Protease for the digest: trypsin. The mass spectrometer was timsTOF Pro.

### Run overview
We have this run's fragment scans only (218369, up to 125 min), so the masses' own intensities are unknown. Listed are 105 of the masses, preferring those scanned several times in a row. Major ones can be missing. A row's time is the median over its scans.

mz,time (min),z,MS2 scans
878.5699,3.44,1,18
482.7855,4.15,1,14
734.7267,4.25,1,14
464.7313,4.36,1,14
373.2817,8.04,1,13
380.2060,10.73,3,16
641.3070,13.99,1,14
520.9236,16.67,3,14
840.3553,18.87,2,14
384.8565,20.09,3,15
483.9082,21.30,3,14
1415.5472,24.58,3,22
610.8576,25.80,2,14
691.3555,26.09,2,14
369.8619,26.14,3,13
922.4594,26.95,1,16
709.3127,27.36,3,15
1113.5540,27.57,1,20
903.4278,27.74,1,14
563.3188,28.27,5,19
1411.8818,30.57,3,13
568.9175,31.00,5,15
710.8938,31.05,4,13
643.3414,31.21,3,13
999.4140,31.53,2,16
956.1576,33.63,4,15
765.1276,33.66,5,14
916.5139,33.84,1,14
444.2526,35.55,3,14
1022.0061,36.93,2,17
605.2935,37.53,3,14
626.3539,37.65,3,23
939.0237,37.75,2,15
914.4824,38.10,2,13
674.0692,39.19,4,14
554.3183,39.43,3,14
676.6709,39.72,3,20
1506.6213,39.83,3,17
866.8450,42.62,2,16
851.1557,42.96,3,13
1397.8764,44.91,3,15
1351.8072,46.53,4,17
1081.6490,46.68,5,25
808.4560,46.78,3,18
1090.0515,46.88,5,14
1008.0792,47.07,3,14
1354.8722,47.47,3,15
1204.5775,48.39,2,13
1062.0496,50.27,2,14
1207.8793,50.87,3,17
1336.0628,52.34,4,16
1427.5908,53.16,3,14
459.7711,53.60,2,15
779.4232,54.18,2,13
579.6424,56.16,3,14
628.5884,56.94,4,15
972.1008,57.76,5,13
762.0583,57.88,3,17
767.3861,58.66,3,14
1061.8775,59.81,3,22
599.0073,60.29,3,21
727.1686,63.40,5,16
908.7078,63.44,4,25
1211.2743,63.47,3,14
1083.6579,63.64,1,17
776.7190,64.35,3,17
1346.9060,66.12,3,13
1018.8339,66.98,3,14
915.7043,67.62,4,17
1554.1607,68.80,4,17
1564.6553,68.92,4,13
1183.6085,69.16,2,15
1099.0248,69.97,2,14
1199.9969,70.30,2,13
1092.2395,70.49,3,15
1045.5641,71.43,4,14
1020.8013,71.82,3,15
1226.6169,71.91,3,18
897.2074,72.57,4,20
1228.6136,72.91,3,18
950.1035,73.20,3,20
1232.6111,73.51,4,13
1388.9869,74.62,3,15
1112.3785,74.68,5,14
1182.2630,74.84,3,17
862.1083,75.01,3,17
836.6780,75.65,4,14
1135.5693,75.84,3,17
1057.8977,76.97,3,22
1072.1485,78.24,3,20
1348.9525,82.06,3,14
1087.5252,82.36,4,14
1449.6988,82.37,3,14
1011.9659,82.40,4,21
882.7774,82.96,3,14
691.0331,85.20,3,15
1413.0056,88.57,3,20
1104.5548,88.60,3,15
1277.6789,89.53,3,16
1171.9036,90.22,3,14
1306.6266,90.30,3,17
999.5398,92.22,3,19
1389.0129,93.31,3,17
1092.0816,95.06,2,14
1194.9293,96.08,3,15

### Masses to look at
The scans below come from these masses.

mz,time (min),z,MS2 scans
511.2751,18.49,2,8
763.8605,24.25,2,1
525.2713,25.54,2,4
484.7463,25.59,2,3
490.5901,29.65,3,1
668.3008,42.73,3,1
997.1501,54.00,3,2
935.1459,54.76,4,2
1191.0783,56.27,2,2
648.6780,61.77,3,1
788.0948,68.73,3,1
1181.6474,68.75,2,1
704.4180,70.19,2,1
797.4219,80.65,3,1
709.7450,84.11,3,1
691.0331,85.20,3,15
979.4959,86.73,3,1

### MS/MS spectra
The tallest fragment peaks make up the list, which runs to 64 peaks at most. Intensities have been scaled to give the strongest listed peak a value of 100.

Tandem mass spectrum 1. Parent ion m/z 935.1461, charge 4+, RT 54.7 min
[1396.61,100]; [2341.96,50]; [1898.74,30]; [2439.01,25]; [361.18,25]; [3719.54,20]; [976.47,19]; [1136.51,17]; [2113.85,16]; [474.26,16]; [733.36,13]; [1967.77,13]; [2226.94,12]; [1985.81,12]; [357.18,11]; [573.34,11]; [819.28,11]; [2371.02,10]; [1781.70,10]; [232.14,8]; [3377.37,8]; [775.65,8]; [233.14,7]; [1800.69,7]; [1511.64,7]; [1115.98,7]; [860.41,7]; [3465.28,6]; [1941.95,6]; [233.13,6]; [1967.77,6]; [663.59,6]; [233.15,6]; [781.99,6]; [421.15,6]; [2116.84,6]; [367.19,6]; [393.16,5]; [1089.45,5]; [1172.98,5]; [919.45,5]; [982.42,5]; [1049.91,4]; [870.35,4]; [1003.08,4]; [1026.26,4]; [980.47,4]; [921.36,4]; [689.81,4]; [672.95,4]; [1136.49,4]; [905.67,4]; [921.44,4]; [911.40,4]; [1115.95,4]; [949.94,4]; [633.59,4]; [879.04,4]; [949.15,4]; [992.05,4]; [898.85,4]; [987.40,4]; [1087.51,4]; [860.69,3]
Peak labels: 232.14 = y2, 361.18 = y3, 474.26 = y4, 573.34 = y5, 733.36 = y6, 367.19 = y6^2, 919.45 = y7, 976.47 = y8, 1136.49 = y9, 1396.61 = y11, 357.18 = b6^2, 1985.81 = b17, 3377.37 = b28, 689.81 = y11-18^2, 911.40 = y15-18^2, 421.15 = int. PYC[+57.0215]
Putative IDs:
* RPVAEC[+57.0215]GDHLDC[+57.0215]QSC[+57.0215]LSAREPYC[+57.0215]GWC[+57.0215]VLEGR: 90%

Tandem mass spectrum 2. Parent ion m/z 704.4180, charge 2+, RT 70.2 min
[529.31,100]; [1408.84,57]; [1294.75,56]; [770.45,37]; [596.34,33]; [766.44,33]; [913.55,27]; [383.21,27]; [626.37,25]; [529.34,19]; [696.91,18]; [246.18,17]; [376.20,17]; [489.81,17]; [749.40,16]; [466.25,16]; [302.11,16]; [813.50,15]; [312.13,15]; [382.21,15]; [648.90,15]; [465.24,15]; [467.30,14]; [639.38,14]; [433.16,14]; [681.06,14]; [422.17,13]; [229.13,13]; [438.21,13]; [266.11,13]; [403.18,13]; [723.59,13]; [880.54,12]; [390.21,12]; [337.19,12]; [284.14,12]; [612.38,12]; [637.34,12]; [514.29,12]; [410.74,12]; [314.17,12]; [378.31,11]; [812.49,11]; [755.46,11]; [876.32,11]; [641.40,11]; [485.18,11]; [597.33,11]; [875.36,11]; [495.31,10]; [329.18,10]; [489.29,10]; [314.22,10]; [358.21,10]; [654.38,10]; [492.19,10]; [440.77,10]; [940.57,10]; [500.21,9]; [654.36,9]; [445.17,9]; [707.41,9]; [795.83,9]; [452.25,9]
Peak labels: 246.18 = y2, 529.31 = y4, 812.49 = y7, 913.55 = y8, 1294.75 = y12, 382.21 = b4, 596.34 = b6, 766.44 = b8, 639.38 = y12-17^2
Putative IDs:
* LPNGITGLLPWVK: 99%

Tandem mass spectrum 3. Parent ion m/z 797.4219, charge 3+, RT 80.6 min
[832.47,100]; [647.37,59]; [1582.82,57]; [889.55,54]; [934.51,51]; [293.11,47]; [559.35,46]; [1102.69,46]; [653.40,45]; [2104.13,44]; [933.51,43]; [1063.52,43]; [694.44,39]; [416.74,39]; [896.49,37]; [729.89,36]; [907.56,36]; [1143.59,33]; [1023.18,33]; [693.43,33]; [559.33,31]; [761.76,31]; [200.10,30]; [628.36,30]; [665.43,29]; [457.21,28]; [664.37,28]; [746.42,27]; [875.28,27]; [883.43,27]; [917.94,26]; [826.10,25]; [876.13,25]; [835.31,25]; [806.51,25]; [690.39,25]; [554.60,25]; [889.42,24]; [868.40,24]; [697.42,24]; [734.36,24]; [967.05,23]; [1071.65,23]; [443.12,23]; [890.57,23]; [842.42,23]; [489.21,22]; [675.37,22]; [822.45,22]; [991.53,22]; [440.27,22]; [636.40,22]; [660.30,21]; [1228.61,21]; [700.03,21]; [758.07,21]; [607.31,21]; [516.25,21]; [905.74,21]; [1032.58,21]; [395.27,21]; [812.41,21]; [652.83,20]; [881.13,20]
Peak labels: 559.35 = y5, 832.47 = y7, 416.74 = y7^2, 933.51 = y8, 693.43 = b7, 806.51 = b8, 907.56 = b9, 1143.59 = y10-17, 889.55 = b9-18, 607.31 = b11-17^2, 934.51 = y8+i
Putative IDs:
* [+27.9949]-LLKPGGVLTYC[+57.0215]NLTSWGELLK: 30%
* something else: 70%

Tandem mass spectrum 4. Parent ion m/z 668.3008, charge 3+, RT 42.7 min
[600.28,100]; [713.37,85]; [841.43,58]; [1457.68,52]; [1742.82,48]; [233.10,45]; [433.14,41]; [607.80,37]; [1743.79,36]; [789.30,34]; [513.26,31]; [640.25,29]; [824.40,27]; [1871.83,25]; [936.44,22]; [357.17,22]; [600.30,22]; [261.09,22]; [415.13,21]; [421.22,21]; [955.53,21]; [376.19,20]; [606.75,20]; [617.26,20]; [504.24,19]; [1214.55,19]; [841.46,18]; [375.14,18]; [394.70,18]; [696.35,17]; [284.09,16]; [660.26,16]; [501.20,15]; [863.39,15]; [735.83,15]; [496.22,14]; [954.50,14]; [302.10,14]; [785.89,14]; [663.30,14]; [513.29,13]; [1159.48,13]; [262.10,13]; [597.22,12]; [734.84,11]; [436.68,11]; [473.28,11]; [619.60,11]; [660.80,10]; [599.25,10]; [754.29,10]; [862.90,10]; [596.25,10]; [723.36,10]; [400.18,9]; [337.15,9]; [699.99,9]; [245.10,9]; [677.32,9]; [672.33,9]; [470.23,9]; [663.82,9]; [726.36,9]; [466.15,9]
Peak labels: 376.19 = y3, 513.26 = y4, 600.28 = y5, 713.37 = y6, 841.43 = y7, 421.22 = y7^2, 954.50 = y8, 607.80 = y10^2, 672.33 = y11^2, 1457.68 = y12, 785.89 = y13^2, 1742.82 = y15, 1871.83 = y16, 936.44 = y16^2, 261.09 = b2, 433.14 = b4, 660.26 = b6, 789.30 = b7, 496.22 = y4-17, 696.35 = y6-17, 824.40 = y7-17, 663.82 = y11-17^2, 862.90 = y15-18^2, 863.39 = y15-17^2, 415.13 = b4-18, 233.10 = a2, 400.18 = int. GDLN
Putative IDs:
* MEGDLNEMEIQLSHSNR: 99%

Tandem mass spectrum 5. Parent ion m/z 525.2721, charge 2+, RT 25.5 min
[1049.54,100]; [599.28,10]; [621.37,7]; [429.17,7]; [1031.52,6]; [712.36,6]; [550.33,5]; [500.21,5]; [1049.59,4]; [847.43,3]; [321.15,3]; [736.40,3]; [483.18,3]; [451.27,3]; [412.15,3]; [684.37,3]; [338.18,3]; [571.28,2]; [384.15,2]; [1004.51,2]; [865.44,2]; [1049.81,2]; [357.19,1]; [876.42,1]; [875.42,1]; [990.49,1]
Peak labels: 338.18 = y2, 451.27 = y3, 550.33 = y4, 736.40 = y6, 865.44 = y7, 500.21 = b4, 599.28 = b5, 712.36 = b6, 875.42 = b7, 321.15 = y2-17, 847.43 = y7-18, 483.18 = b4-17, 571.28 = a5, 684.37 = a6, 1049.54 = precursor
Putative IDs:
* [+27.9949]-REGEVLYR: 85%
* something else: 15%

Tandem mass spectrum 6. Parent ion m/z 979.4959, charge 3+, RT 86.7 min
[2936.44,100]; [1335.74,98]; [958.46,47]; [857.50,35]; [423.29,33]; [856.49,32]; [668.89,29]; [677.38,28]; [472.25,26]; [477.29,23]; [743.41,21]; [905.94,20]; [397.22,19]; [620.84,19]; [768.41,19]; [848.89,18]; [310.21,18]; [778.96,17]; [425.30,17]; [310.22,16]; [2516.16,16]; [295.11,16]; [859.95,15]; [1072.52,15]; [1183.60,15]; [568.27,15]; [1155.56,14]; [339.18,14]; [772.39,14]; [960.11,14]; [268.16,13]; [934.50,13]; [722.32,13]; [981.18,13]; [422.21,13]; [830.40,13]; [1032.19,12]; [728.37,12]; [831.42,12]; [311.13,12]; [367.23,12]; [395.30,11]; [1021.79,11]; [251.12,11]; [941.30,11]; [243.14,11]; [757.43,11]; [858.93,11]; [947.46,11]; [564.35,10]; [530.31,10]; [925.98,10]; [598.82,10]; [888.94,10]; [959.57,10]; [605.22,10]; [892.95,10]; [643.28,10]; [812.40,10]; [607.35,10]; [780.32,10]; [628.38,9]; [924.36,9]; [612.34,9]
Peak labels: 472.25 = y4, 848.89 = y16^2, 1155.56 = y22^2, 310.21 = b3, 423.29 = b4, 856.49 = b9, 1335.74 = b13-18, 395.30 = a4, 2936.44 = precursor, 857.50 = b9+i
Putative IDs:
* VPLIGFTGAPWTLMAYMIE[+14.0157]GGGSTTHSK: 30%
* something else: 70%

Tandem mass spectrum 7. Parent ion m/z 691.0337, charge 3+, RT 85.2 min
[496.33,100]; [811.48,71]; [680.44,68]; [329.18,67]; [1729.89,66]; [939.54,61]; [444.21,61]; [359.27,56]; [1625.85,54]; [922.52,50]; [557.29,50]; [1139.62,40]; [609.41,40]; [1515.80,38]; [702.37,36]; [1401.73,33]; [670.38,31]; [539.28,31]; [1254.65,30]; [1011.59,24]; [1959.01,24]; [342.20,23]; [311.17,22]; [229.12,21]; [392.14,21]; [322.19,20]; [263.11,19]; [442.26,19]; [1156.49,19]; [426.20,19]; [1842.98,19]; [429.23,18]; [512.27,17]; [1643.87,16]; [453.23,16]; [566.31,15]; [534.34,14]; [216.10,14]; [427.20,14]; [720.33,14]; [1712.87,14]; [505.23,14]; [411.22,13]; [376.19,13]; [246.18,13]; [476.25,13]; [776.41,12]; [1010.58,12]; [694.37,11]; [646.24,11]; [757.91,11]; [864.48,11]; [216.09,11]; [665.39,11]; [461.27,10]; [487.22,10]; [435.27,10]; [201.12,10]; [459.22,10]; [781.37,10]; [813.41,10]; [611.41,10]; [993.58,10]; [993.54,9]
Peak labels: 1401.73 = y12, 1842.98 = y17, 229.12 = b2, 429.23 = b4, 670.38 = b7, 1625.85 = b15, 557.29 = y5-17, 411.22 = b4-18, 201.12 = a2
Putative IDs:
* LDSLLAGEVRDTLNQLEGK: 60%
* something else: 40%

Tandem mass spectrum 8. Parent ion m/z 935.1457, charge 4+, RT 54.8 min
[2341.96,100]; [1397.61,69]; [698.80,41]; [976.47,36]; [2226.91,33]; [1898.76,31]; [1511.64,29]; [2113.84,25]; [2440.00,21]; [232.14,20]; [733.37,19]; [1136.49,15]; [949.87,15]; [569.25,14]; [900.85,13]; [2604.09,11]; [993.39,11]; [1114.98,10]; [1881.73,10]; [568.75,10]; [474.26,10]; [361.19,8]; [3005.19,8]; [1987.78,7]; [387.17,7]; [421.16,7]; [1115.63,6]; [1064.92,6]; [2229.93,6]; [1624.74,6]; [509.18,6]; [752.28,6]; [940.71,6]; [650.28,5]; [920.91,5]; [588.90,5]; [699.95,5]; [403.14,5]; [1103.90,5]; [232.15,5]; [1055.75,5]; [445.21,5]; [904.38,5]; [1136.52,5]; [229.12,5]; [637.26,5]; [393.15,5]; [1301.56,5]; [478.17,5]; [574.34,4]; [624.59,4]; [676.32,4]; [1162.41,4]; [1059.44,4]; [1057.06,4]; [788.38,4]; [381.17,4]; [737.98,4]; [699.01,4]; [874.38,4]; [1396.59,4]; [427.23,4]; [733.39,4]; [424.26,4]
The same precursor as scan 1 and at about the same time. Shared peaks include that scan's y2, y3, y4, y6, y8, y9 and y11.
Peak labels: 232.14 = y2, 361.19 = y3, 474.26 = y4, 733.37 = y6, 976.47 = y8, 1136.49 = y9, 568.75 = y9^2, 650.28 = y10^2, 1396.59 = y11, 698.80 = y11^2, 424.26 = b4, 1898.76 = b16, 993.39 = b17^2, 2341.96 = b20, 1301.56 = b22^2, 3005.19 = b25, 1055.75 = b26^3, 229.12 = y4-17^2, 1881.73 = b16-17
Putative IDs:
* RPVAEC[+57.0215]GDHLDC[+57.0215]QSC[+57.0215]LSAREPYC[+57.0215]GWC[+57.0215]VLEGR: 90%

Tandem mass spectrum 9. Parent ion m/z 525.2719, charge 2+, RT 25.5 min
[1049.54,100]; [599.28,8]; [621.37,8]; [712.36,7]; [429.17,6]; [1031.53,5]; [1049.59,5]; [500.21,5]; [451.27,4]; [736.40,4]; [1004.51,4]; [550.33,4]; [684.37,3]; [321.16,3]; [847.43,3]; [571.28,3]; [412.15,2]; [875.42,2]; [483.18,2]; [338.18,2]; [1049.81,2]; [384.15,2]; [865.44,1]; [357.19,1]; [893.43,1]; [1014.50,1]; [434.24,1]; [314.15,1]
Same precursor as scan 5 and at about the same time. Shared peaks include that scan's b5, b6, b7, y2, y3, y4, y6 and y7.
Peak labels: 338.18 = y2, 451.27 = y3, 550.33 = y4, 736.40 = y6, 865.44 = y7, 314.15 = b2, 500.21 = b4, 599.28 = b5, 712.36 = b6, 875.42 = b7, 321.16 = y2-17, 434.24 = y3-17, 847.43 = y7-18, 483.18 = b4-17, 571.28 = a5, 684.37 = a6, 1049.54 = precursor
Putative IDs:
* [+27.9949]-REGEVLYR: 85%
* something else: 15%

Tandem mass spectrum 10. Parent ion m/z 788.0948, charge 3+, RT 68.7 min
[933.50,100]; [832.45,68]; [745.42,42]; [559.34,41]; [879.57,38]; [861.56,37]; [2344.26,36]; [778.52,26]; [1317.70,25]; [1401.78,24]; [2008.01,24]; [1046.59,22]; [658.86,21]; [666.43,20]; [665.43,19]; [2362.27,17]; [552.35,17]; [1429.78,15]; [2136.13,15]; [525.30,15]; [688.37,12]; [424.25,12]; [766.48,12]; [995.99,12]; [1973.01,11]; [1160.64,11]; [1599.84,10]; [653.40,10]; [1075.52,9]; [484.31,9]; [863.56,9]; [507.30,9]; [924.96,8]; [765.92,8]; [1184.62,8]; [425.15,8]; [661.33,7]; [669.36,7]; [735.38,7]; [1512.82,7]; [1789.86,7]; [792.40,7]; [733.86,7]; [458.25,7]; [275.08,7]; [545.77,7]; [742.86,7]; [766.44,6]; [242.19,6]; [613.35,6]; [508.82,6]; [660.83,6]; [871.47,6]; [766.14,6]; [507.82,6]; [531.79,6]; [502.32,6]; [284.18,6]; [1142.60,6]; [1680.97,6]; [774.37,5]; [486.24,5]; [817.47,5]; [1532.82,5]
Peak labels: 502.32 = y4, 559.34 = y5, 745.42 = y6, 832.45 = y7, 933.50 = y8, 1046.59 = y9, 1160.64 = y10, 660.83 = y11^2, 2008.01 = y18, 2136.13 = y19, 665.43 = b7, 778.52 = b8, 879.57 = b9, 658.86 = b12^2, 1429.78 = b13, 765.92 = b14^2, 484.31 = y4-18, 458.25 = y8-18^2, 1142.60 = y10-18, 733.86 = y12-17^2, 995.99 = y18-17^2, 861.56 = b9-18, 1512.82 = b14-18, 1599.84 = b15-18, 1973.01 = b18-17, 1401.78 = a13, 2362.27 = precursor, 425.15 = int. TYC[+57.0215], 486.24 = int. WGEL, 525.30 = int. PGGVLT, 661.33 = y11^2+i
Putative IDs:
* LLKPGGVLTYC[+57.0215]NLTSWGELLK: 99%

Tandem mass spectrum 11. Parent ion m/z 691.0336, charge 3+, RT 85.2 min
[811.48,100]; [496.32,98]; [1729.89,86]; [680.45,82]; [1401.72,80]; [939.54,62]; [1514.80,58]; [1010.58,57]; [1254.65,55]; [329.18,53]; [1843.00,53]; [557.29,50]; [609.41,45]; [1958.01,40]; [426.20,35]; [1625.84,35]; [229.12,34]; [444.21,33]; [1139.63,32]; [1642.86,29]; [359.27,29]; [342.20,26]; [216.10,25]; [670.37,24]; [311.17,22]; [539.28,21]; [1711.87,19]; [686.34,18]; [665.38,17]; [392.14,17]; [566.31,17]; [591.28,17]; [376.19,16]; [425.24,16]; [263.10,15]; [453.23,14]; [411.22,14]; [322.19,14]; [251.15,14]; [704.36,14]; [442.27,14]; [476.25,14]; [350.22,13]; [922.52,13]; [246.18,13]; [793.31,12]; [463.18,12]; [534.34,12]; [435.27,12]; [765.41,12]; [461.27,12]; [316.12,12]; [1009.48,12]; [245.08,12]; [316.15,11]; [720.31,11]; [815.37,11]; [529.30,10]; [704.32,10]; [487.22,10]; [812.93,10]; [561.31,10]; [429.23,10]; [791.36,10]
Peak labels: 1401.72 = y12, 765.41 = y14^2, 1642.86 = y15, 1843.00 = y17, 1958.01 = y18, 229.12 = b2, 316.15 = b3, 429.23 = b4, 670.37 = b7, 1625.84 = b15, 557.29 = y5-17, 812.93 = y15-18^2, 411.22 = b4-18, 311.17 = int. TLN-18, 329.18 = int. TLN, 444.21 = int. DTLN
Putative IDs:
* LDSLLAGEVRDTLNQLEGK: 90%

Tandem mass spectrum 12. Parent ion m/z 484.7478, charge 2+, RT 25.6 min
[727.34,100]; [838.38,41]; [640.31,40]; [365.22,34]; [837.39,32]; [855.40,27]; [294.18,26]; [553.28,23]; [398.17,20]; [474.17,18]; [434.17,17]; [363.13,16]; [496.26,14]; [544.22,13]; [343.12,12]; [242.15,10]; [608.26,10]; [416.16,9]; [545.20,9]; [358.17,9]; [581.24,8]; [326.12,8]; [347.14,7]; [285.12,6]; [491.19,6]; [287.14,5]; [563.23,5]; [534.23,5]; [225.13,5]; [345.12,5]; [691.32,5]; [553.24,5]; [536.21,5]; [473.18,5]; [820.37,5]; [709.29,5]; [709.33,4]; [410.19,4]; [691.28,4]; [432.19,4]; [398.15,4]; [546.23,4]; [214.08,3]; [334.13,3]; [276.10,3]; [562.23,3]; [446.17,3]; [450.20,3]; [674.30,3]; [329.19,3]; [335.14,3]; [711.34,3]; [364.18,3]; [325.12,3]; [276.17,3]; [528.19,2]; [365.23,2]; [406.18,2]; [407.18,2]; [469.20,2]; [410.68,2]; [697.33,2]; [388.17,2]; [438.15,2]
Peak labels: 294.18 = y2, 365.22 = y3, 496.26 = y4, 553.28 = y5, 640.31 = y6, 727.34 = y7, 364.18 = y7^2, 855.40 = y8, 242.15 = b2, 329.19 = b3, 709.33 = y7-18, 837.39 = y8-18, 838.38 = y8-17, 225.13 = b2-17, 276.10 = int. SGM, 347.14 = int. SGMA, 407.18 = int. GMAF
Putative IDs:
* IQSSGMAFK: 99%

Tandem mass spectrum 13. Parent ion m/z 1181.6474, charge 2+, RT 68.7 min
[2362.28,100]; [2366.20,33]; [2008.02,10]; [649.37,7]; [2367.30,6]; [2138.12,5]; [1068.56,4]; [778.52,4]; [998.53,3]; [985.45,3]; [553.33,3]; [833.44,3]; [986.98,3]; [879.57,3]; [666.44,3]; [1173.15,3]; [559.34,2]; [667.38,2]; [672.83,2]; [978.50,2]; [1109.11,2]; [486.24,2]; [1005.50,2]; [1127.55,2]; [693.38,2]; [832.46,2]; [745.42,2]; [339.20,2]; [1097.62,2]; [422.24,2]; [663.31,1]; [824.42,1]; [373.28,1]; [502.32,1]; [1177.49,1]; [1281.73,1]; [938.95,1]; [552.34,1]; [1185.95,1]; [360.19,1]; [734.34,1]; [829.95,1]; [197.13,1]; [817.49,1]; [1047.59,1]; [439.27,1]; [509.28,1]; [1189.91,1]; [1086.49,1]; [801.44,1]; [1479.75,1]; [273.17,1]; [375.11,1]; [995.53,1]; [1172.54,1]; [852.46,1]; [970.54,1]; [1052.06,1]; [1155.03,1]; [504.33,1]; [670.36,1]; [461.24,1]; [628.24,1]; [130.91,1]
The same neutral mass as scan 10, at another charge and at about the same time. The peaks in common include scan 10's b8, b9, y4, y5, y6, y7 and y18.
Peak labels: 373.28 = y3, 502.32 = y4, 559.34 = y5, 745.42 = y6, 832.46 = y7, 2008.02 = y18, 1068.56 = y19^2, 778.52 = b8, 879.57 = b9, 995.53 = b18^2, 1052.06 = b19^2, 986.98 = b18-17^2, 1173.15 = precursor-17^2, 2362.28 = precursor
Putative IDs:
* LLKPGGVLTYC[+57.0215]NLTSWGELLK: 90%

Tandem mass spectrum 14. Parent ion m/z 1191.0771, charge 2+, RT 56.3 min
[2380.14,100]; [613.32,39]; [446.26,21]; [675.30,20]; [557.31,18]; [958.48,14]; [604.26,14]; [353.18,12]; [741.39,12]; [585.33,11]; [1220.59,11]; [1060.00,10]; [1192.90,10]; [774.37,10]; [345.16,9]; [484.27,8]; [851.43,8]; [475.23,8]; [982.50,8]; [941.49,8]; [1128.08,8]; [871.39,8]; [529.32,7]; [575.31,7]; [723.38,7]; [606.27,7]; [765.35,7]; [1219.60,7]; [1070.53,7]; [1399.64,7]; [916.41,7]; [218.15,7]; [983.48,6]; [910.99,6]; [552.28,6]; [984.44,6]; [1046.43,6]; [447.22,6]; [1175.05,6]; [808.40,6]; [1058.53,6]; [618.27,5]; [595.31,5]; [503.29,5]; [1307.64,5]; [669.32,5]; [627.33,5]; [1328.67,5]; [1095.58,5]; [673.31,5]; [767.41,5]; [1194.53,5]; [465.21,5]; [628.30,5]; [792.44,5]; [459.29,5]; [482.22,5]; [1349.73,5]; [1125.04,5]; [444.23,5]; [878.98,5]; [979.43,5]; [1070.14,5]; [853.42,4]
Peak labels: 604.26 = y5, 675.30 = y6, 774.37 = y7, 1399.64 = y13, 613.32 = b5, 741.39 = b7, 982.50 = b9, 353.18 = b3-18, 482.22 = b4-18, 595.31 = b5-18, 723.38 = b7-18, 851.43 = b8-18, 484.27 = int. LQEL
Putative IDs:
* ELQELGAQIVDNPAEVADQADR: 90%

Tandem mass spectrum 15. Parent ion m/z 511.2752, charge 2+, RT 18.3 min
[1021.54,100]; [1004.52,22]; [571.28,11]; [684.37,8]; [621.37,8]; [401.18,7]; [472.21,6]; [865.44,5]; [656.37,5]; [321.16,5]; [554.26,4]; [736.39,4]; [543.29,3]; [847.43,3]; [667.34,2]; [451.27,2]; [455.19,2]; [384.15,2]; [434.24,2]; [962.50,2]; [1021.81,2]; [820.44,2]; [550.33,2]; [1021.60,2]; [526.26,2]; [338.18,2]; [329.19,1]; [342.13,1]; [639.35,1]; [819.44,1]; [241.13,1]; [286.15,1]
Against scan 9, this peptide measures about 27.99 Da lighter. The peaks in common include scan 9's y2, y3, y4, y6 and y7. Shifted by that mass: that scan's b2 to 286.15, b4 to 472.21, b5 to 571.28, b6 to 684.37, b7 to 847.43.
Peak labels: 338.18 = y2, 451.27 = y3, 550.33 = y4, 736.39 = y6, 865.44 = y7, 286.15 = b2, 472.21 = b4, 571.28 = b5, 684.37 = b6, 847.43 = b7, 321.16 = y2-17, 434.24 = y3-17, 455.19 = b4-17, 554.26 = b5-17, 667.34 = b6-17, 543.29 = a5, 656.37 = a6, 819.44 = a7, 1021.54 = precursor
Putative IDs:
* REGEVLYR: 95%

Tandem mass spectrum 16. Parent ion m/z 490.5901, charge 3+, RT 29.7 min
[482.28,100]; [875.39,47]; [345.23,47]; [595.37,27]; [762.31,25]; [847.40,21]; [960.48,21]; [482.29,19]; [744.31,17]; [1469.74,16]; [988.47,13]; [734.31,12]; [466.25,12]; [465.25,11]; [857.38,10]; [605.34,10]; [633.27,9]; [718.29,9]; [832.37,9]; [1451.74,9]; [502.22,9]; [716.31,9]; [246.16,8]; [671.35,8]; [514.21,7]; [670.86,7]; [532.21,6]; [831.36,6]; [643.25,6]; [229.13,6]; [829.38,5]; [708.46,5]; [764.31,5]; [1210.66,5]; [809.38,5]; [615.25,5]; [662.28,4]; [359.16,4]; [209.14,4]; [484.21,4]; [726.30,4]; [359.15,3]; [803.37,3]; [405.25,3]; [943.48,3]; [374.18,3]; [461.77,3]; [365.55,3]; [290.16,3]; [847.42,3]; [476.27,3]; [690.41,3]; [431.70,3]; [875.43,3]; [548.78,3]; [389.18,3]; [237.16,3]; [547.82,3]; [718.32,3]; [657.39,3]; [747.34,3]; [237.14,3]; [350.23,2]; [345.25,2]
Peak labels: 246.16 = y2, 345.23 = y3, 482.28 = y4, 595.37 = y5, 708.46 = y6, 405.25 = y7^2, 547.82 = y9^2, 365.55 = y9^3, 605.34 = y10^2, 670.86 = y11^2, 532.21 = b4, 762.31 = b6, 875.39 = b7, 988.47 = b8, 229.13 = y2-17, 465.25 = y4-17, 514.21 = b4-18, 643.25 = b5-18, 744.31 = b6-18, 857.38 = b7-18, 734.31 = a6, 847.40 = a7, 960.48 = a8, 1469.74 = precursor, 502.22 = int. DRET
Putative IDs:
* EMDRETLIHVAR: 99%

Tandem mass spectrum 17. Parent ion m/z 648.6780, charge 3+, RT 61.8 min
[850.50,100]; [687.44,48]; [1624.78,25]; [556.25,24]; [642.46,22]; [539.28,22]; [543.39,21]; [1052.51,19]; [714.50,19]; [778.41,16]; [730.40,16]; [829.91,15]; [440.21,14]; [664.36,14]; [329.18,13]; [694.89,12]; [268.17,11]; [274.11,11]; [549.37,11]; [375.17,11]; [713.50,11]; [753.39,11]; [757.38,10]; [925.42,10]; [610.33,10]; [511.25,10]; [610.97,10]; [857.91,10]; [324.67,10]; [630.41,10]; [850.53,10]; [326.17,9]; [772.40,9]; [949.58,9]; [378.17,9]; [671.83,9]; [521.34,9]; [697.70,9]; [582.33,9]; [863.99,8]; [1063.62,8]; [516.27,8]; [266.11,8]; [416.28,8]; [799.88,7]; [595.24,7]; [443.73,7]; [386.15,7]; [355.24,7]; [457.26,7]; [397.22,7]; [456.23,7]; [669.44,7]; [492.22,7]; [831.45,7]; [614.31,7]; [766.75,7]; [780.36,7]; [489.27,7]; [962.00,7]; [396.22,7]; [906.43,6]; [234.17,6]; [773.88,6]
Peak labels: 416.28 = y4, 630.41 = y6, 687.44 = y7, 850.50 = y8, 949.58 = y9, 1063.62 = y10, 694.89 = y13^2, 730.40 = y14^2, 863.99 = y17^2, 386.15 = b4, 556.25 = b6, 669.44 = y7-18, 268.17 = int. PAV, 326.17 = int. PID, 329.18 = int. GTLG, 440.21 = int. PIDN, 539.28 = int. PIDNV
Putative IDs:
* GC[+57.0215]PAVAPIDNVYGTLGLVK: 99%

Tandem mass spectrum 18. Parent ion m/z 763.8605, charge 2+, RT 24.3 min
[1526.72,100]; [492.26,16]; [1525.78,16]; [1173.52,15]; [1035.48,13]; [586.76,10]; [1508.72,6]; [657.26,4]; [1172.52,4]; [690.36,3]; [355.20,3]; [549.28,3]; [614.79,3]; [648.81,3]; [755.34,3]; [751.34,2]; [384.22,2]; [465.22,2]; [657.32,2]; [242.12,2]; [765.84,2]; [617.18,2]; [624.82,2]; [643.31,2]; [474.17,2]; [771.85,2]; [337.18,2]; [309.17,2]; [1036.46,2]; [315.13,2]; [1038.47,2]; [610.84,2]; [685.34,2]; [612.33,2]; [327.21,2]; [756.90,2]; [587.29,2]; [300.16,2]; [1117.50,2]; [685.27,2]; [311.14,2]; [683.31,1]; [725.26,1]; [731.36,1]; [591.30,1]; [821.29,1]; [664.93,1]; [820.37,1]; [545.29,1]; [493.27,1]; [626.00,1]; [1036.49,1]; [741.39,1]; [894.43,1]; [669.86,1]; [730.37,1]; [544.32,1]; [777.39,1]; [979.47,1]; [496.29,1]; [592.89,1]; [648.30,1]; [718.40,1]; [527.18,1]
Peak labels: 1035.48 = y10, 1172.52 = y11, 586.76 = y11^2, 643.31 = y12^2, 242.12 = b2, 355.20 = b3, 492.26 = b4, 549.28 = b5, 751.34 = b7, 337.18 = b3-18, 327.21 = a3, 755.34 = precursor-17^2, 1526.72 = precursor
Putative IDs:
* [+27.9949]-NVIHGSDSVESAQR: 25%
* something else: 75%

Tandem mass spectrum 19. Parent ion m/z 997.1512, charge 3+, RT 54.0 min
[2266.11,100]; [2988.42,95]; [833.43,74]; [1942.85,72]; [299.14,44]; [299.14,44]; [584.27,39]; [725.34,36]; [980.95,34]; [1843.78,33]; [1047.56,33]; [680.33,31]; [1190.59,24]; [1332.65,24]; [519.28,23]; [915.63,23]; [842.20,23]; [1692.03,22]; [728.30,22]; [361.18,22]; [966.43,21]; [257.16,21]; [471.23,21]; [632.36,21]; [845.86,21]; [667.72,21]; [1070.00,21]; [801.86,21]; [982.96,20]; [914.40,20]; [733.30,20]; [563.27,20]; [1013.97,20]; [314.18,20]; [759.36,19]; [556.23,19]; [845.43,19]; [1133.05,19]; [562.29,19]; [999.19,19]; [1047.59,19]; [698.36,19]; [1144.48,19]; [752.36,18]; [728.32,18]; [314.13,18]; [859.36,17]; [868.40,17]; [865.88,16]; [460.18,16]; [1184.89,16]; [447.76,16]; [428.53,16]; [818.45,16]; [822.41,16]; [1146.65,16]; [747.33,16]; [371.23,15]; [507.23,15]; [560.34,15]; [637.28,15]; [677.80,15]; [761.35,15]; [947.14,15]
Peak labels: 560.34 = y5, 833.43 = y8, 1047.56 = y10, 1146.65 = y11, 1133.05 = y20^2, 725.34 = b6, 822.41 = b7, 1843.78 = b15, 1942.85 = b16, 562.29 = b9-18^2, 1013.97 = b17-17^2, 1070.00 = b18-18^2, 299.14 = a2, 761.35 = int. PYRDQT
Putative IDs:
* YYDLGLPYRDQTDDQVTIDSAIATQK: 60%
* something else: 40%

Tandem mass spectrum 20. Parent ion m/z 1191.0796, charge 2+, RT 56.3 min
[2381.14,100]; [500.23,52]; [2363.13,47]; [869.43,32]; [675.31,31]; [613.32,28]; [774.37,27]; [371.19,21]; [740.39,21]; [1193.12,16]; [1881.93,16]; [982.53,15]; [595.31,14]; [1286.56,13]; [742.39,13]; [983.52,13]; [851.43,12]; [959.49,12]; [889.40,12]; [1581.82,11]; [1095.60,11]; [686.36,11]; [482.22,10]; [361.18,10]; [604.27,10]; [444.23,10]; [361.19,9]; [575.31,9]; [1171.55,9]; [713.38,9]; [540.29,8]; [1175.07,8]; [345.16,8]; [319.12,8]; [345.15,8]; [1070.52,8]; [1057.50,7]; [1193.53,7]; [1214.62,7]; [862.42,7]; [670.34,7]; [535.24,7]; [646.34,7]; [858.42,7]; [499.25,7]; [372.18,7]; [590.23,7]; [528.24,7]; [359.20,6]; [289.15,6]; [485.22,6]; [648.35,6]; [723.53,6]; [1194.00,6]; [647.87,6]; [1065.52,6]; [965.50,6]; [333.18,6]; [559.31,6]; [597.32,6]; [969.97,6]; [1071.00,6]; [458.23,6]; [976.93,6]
The same precursor as scan 14 and at about the same time. Recurring here: scan 14's b5, b9, y5, y6 and y7.
Peak labels: 361.18 = y3, 604.27 = y5, 675.31 = y6, 774.37 = y7, 1881.93 = y18, 371.19 = b3, 500.23 = b4, 613.32 = b5, 670.34 = b6, 869.43 = b8, 982.53 = b9, 482.22 = b4-18, 595.31 = b5-18, 851.43 = b8-18, 965.50 = b9-17
Putative IDs:
* ELQELGAQIVDNPAEVADQADR: 90%

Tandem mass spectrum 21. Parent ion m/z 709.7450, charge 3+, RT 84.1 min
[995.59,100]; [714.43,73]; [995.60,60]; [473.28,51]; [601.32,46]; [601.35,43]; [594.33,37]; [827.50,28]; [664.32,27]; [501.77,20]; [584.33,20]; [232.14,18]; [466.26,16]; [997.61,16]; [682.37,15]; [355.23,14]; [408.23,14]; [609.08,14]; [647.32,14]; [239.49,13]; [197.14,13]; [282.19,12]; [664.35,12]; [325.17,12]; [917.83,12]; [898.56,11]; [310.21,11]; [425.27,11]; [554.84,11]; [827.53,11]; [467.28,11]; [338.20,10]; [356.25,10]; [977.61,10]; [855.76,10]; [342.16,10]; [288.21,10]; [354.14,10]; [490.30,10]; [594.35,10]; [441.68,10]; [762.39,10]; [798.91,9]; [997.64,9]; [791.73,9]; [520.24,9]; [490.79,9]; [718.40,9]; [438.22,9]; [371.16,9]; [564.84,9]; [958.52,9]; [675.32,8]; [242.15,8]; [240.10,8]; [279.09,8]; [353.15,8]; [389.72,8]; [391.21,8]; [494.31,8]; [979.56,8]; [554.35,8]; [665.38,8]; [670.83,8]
Peak labels: 232.14 = y2, 473.28 = y4, 601.35 = y5, 714.43 = y6, 827.50 = y7, 898.56 = y8, 995.60 = y9, 554.84 = y10^2, 338.20 = b3, 466.26 = b4, 594.33 = b5, 584.33 = y5-17, 310.21 = a3, 355.23 = int. IIQ
Putative IDs:
* [-17.0265]-QIIQQNPTLLPALLQQLGR: 99%

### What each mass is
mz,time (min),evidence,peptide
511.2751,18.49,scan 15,REGEVLYR
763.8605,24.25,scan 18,[+27.9949]-NVIHGSDSVESAQR (only a guess)
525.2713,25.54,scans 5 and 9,[+27.9949]-REGEVLYR
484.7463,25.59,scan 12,IQSSGMAFK
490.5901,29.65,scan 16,EMDRETLIHVAR
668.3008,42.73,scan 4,MEGDLNEMEIQLSHSNR
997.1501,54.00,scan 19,YYDLGLPYRDQTDDQVTIDSAIATQK (uncertain)
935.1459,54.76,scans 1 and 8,RPVAEC[+57.0215]GDHLDC[+57.0215]QSC[+57.0215]LSAREPYC[+57.0215]GWC[+57.0215]VLEGR
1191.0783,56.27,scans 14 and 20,ELQELGAQIVDNPAEVADQADR
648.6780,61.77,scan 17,GC[+57.0215]PAVAPIDNVYGTLGLVK
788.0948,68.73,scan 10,LLKPGGVLTYC[+57.0215]NLTSWGELLK
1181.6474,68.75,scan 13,LLKPGGVLTYC[+57.0215]NLTSWGELLK
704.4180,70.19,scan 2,LPNGITGLLPWVK
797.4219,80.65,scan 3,[+27.9949]-LLKPGGVLTYC[+57.0215]NLTSWGELLK (only a guess)
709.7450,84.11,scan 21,[-17.0265]-QIIQQNPTLLPALLQQLGR
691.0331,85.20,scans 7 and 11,LDSLLAGEVRDTLNQLEGK
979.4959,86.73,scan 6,VPLIGFTGAPWTLMAYMIE[+14.0157]GGGSTTHSK (only a guess)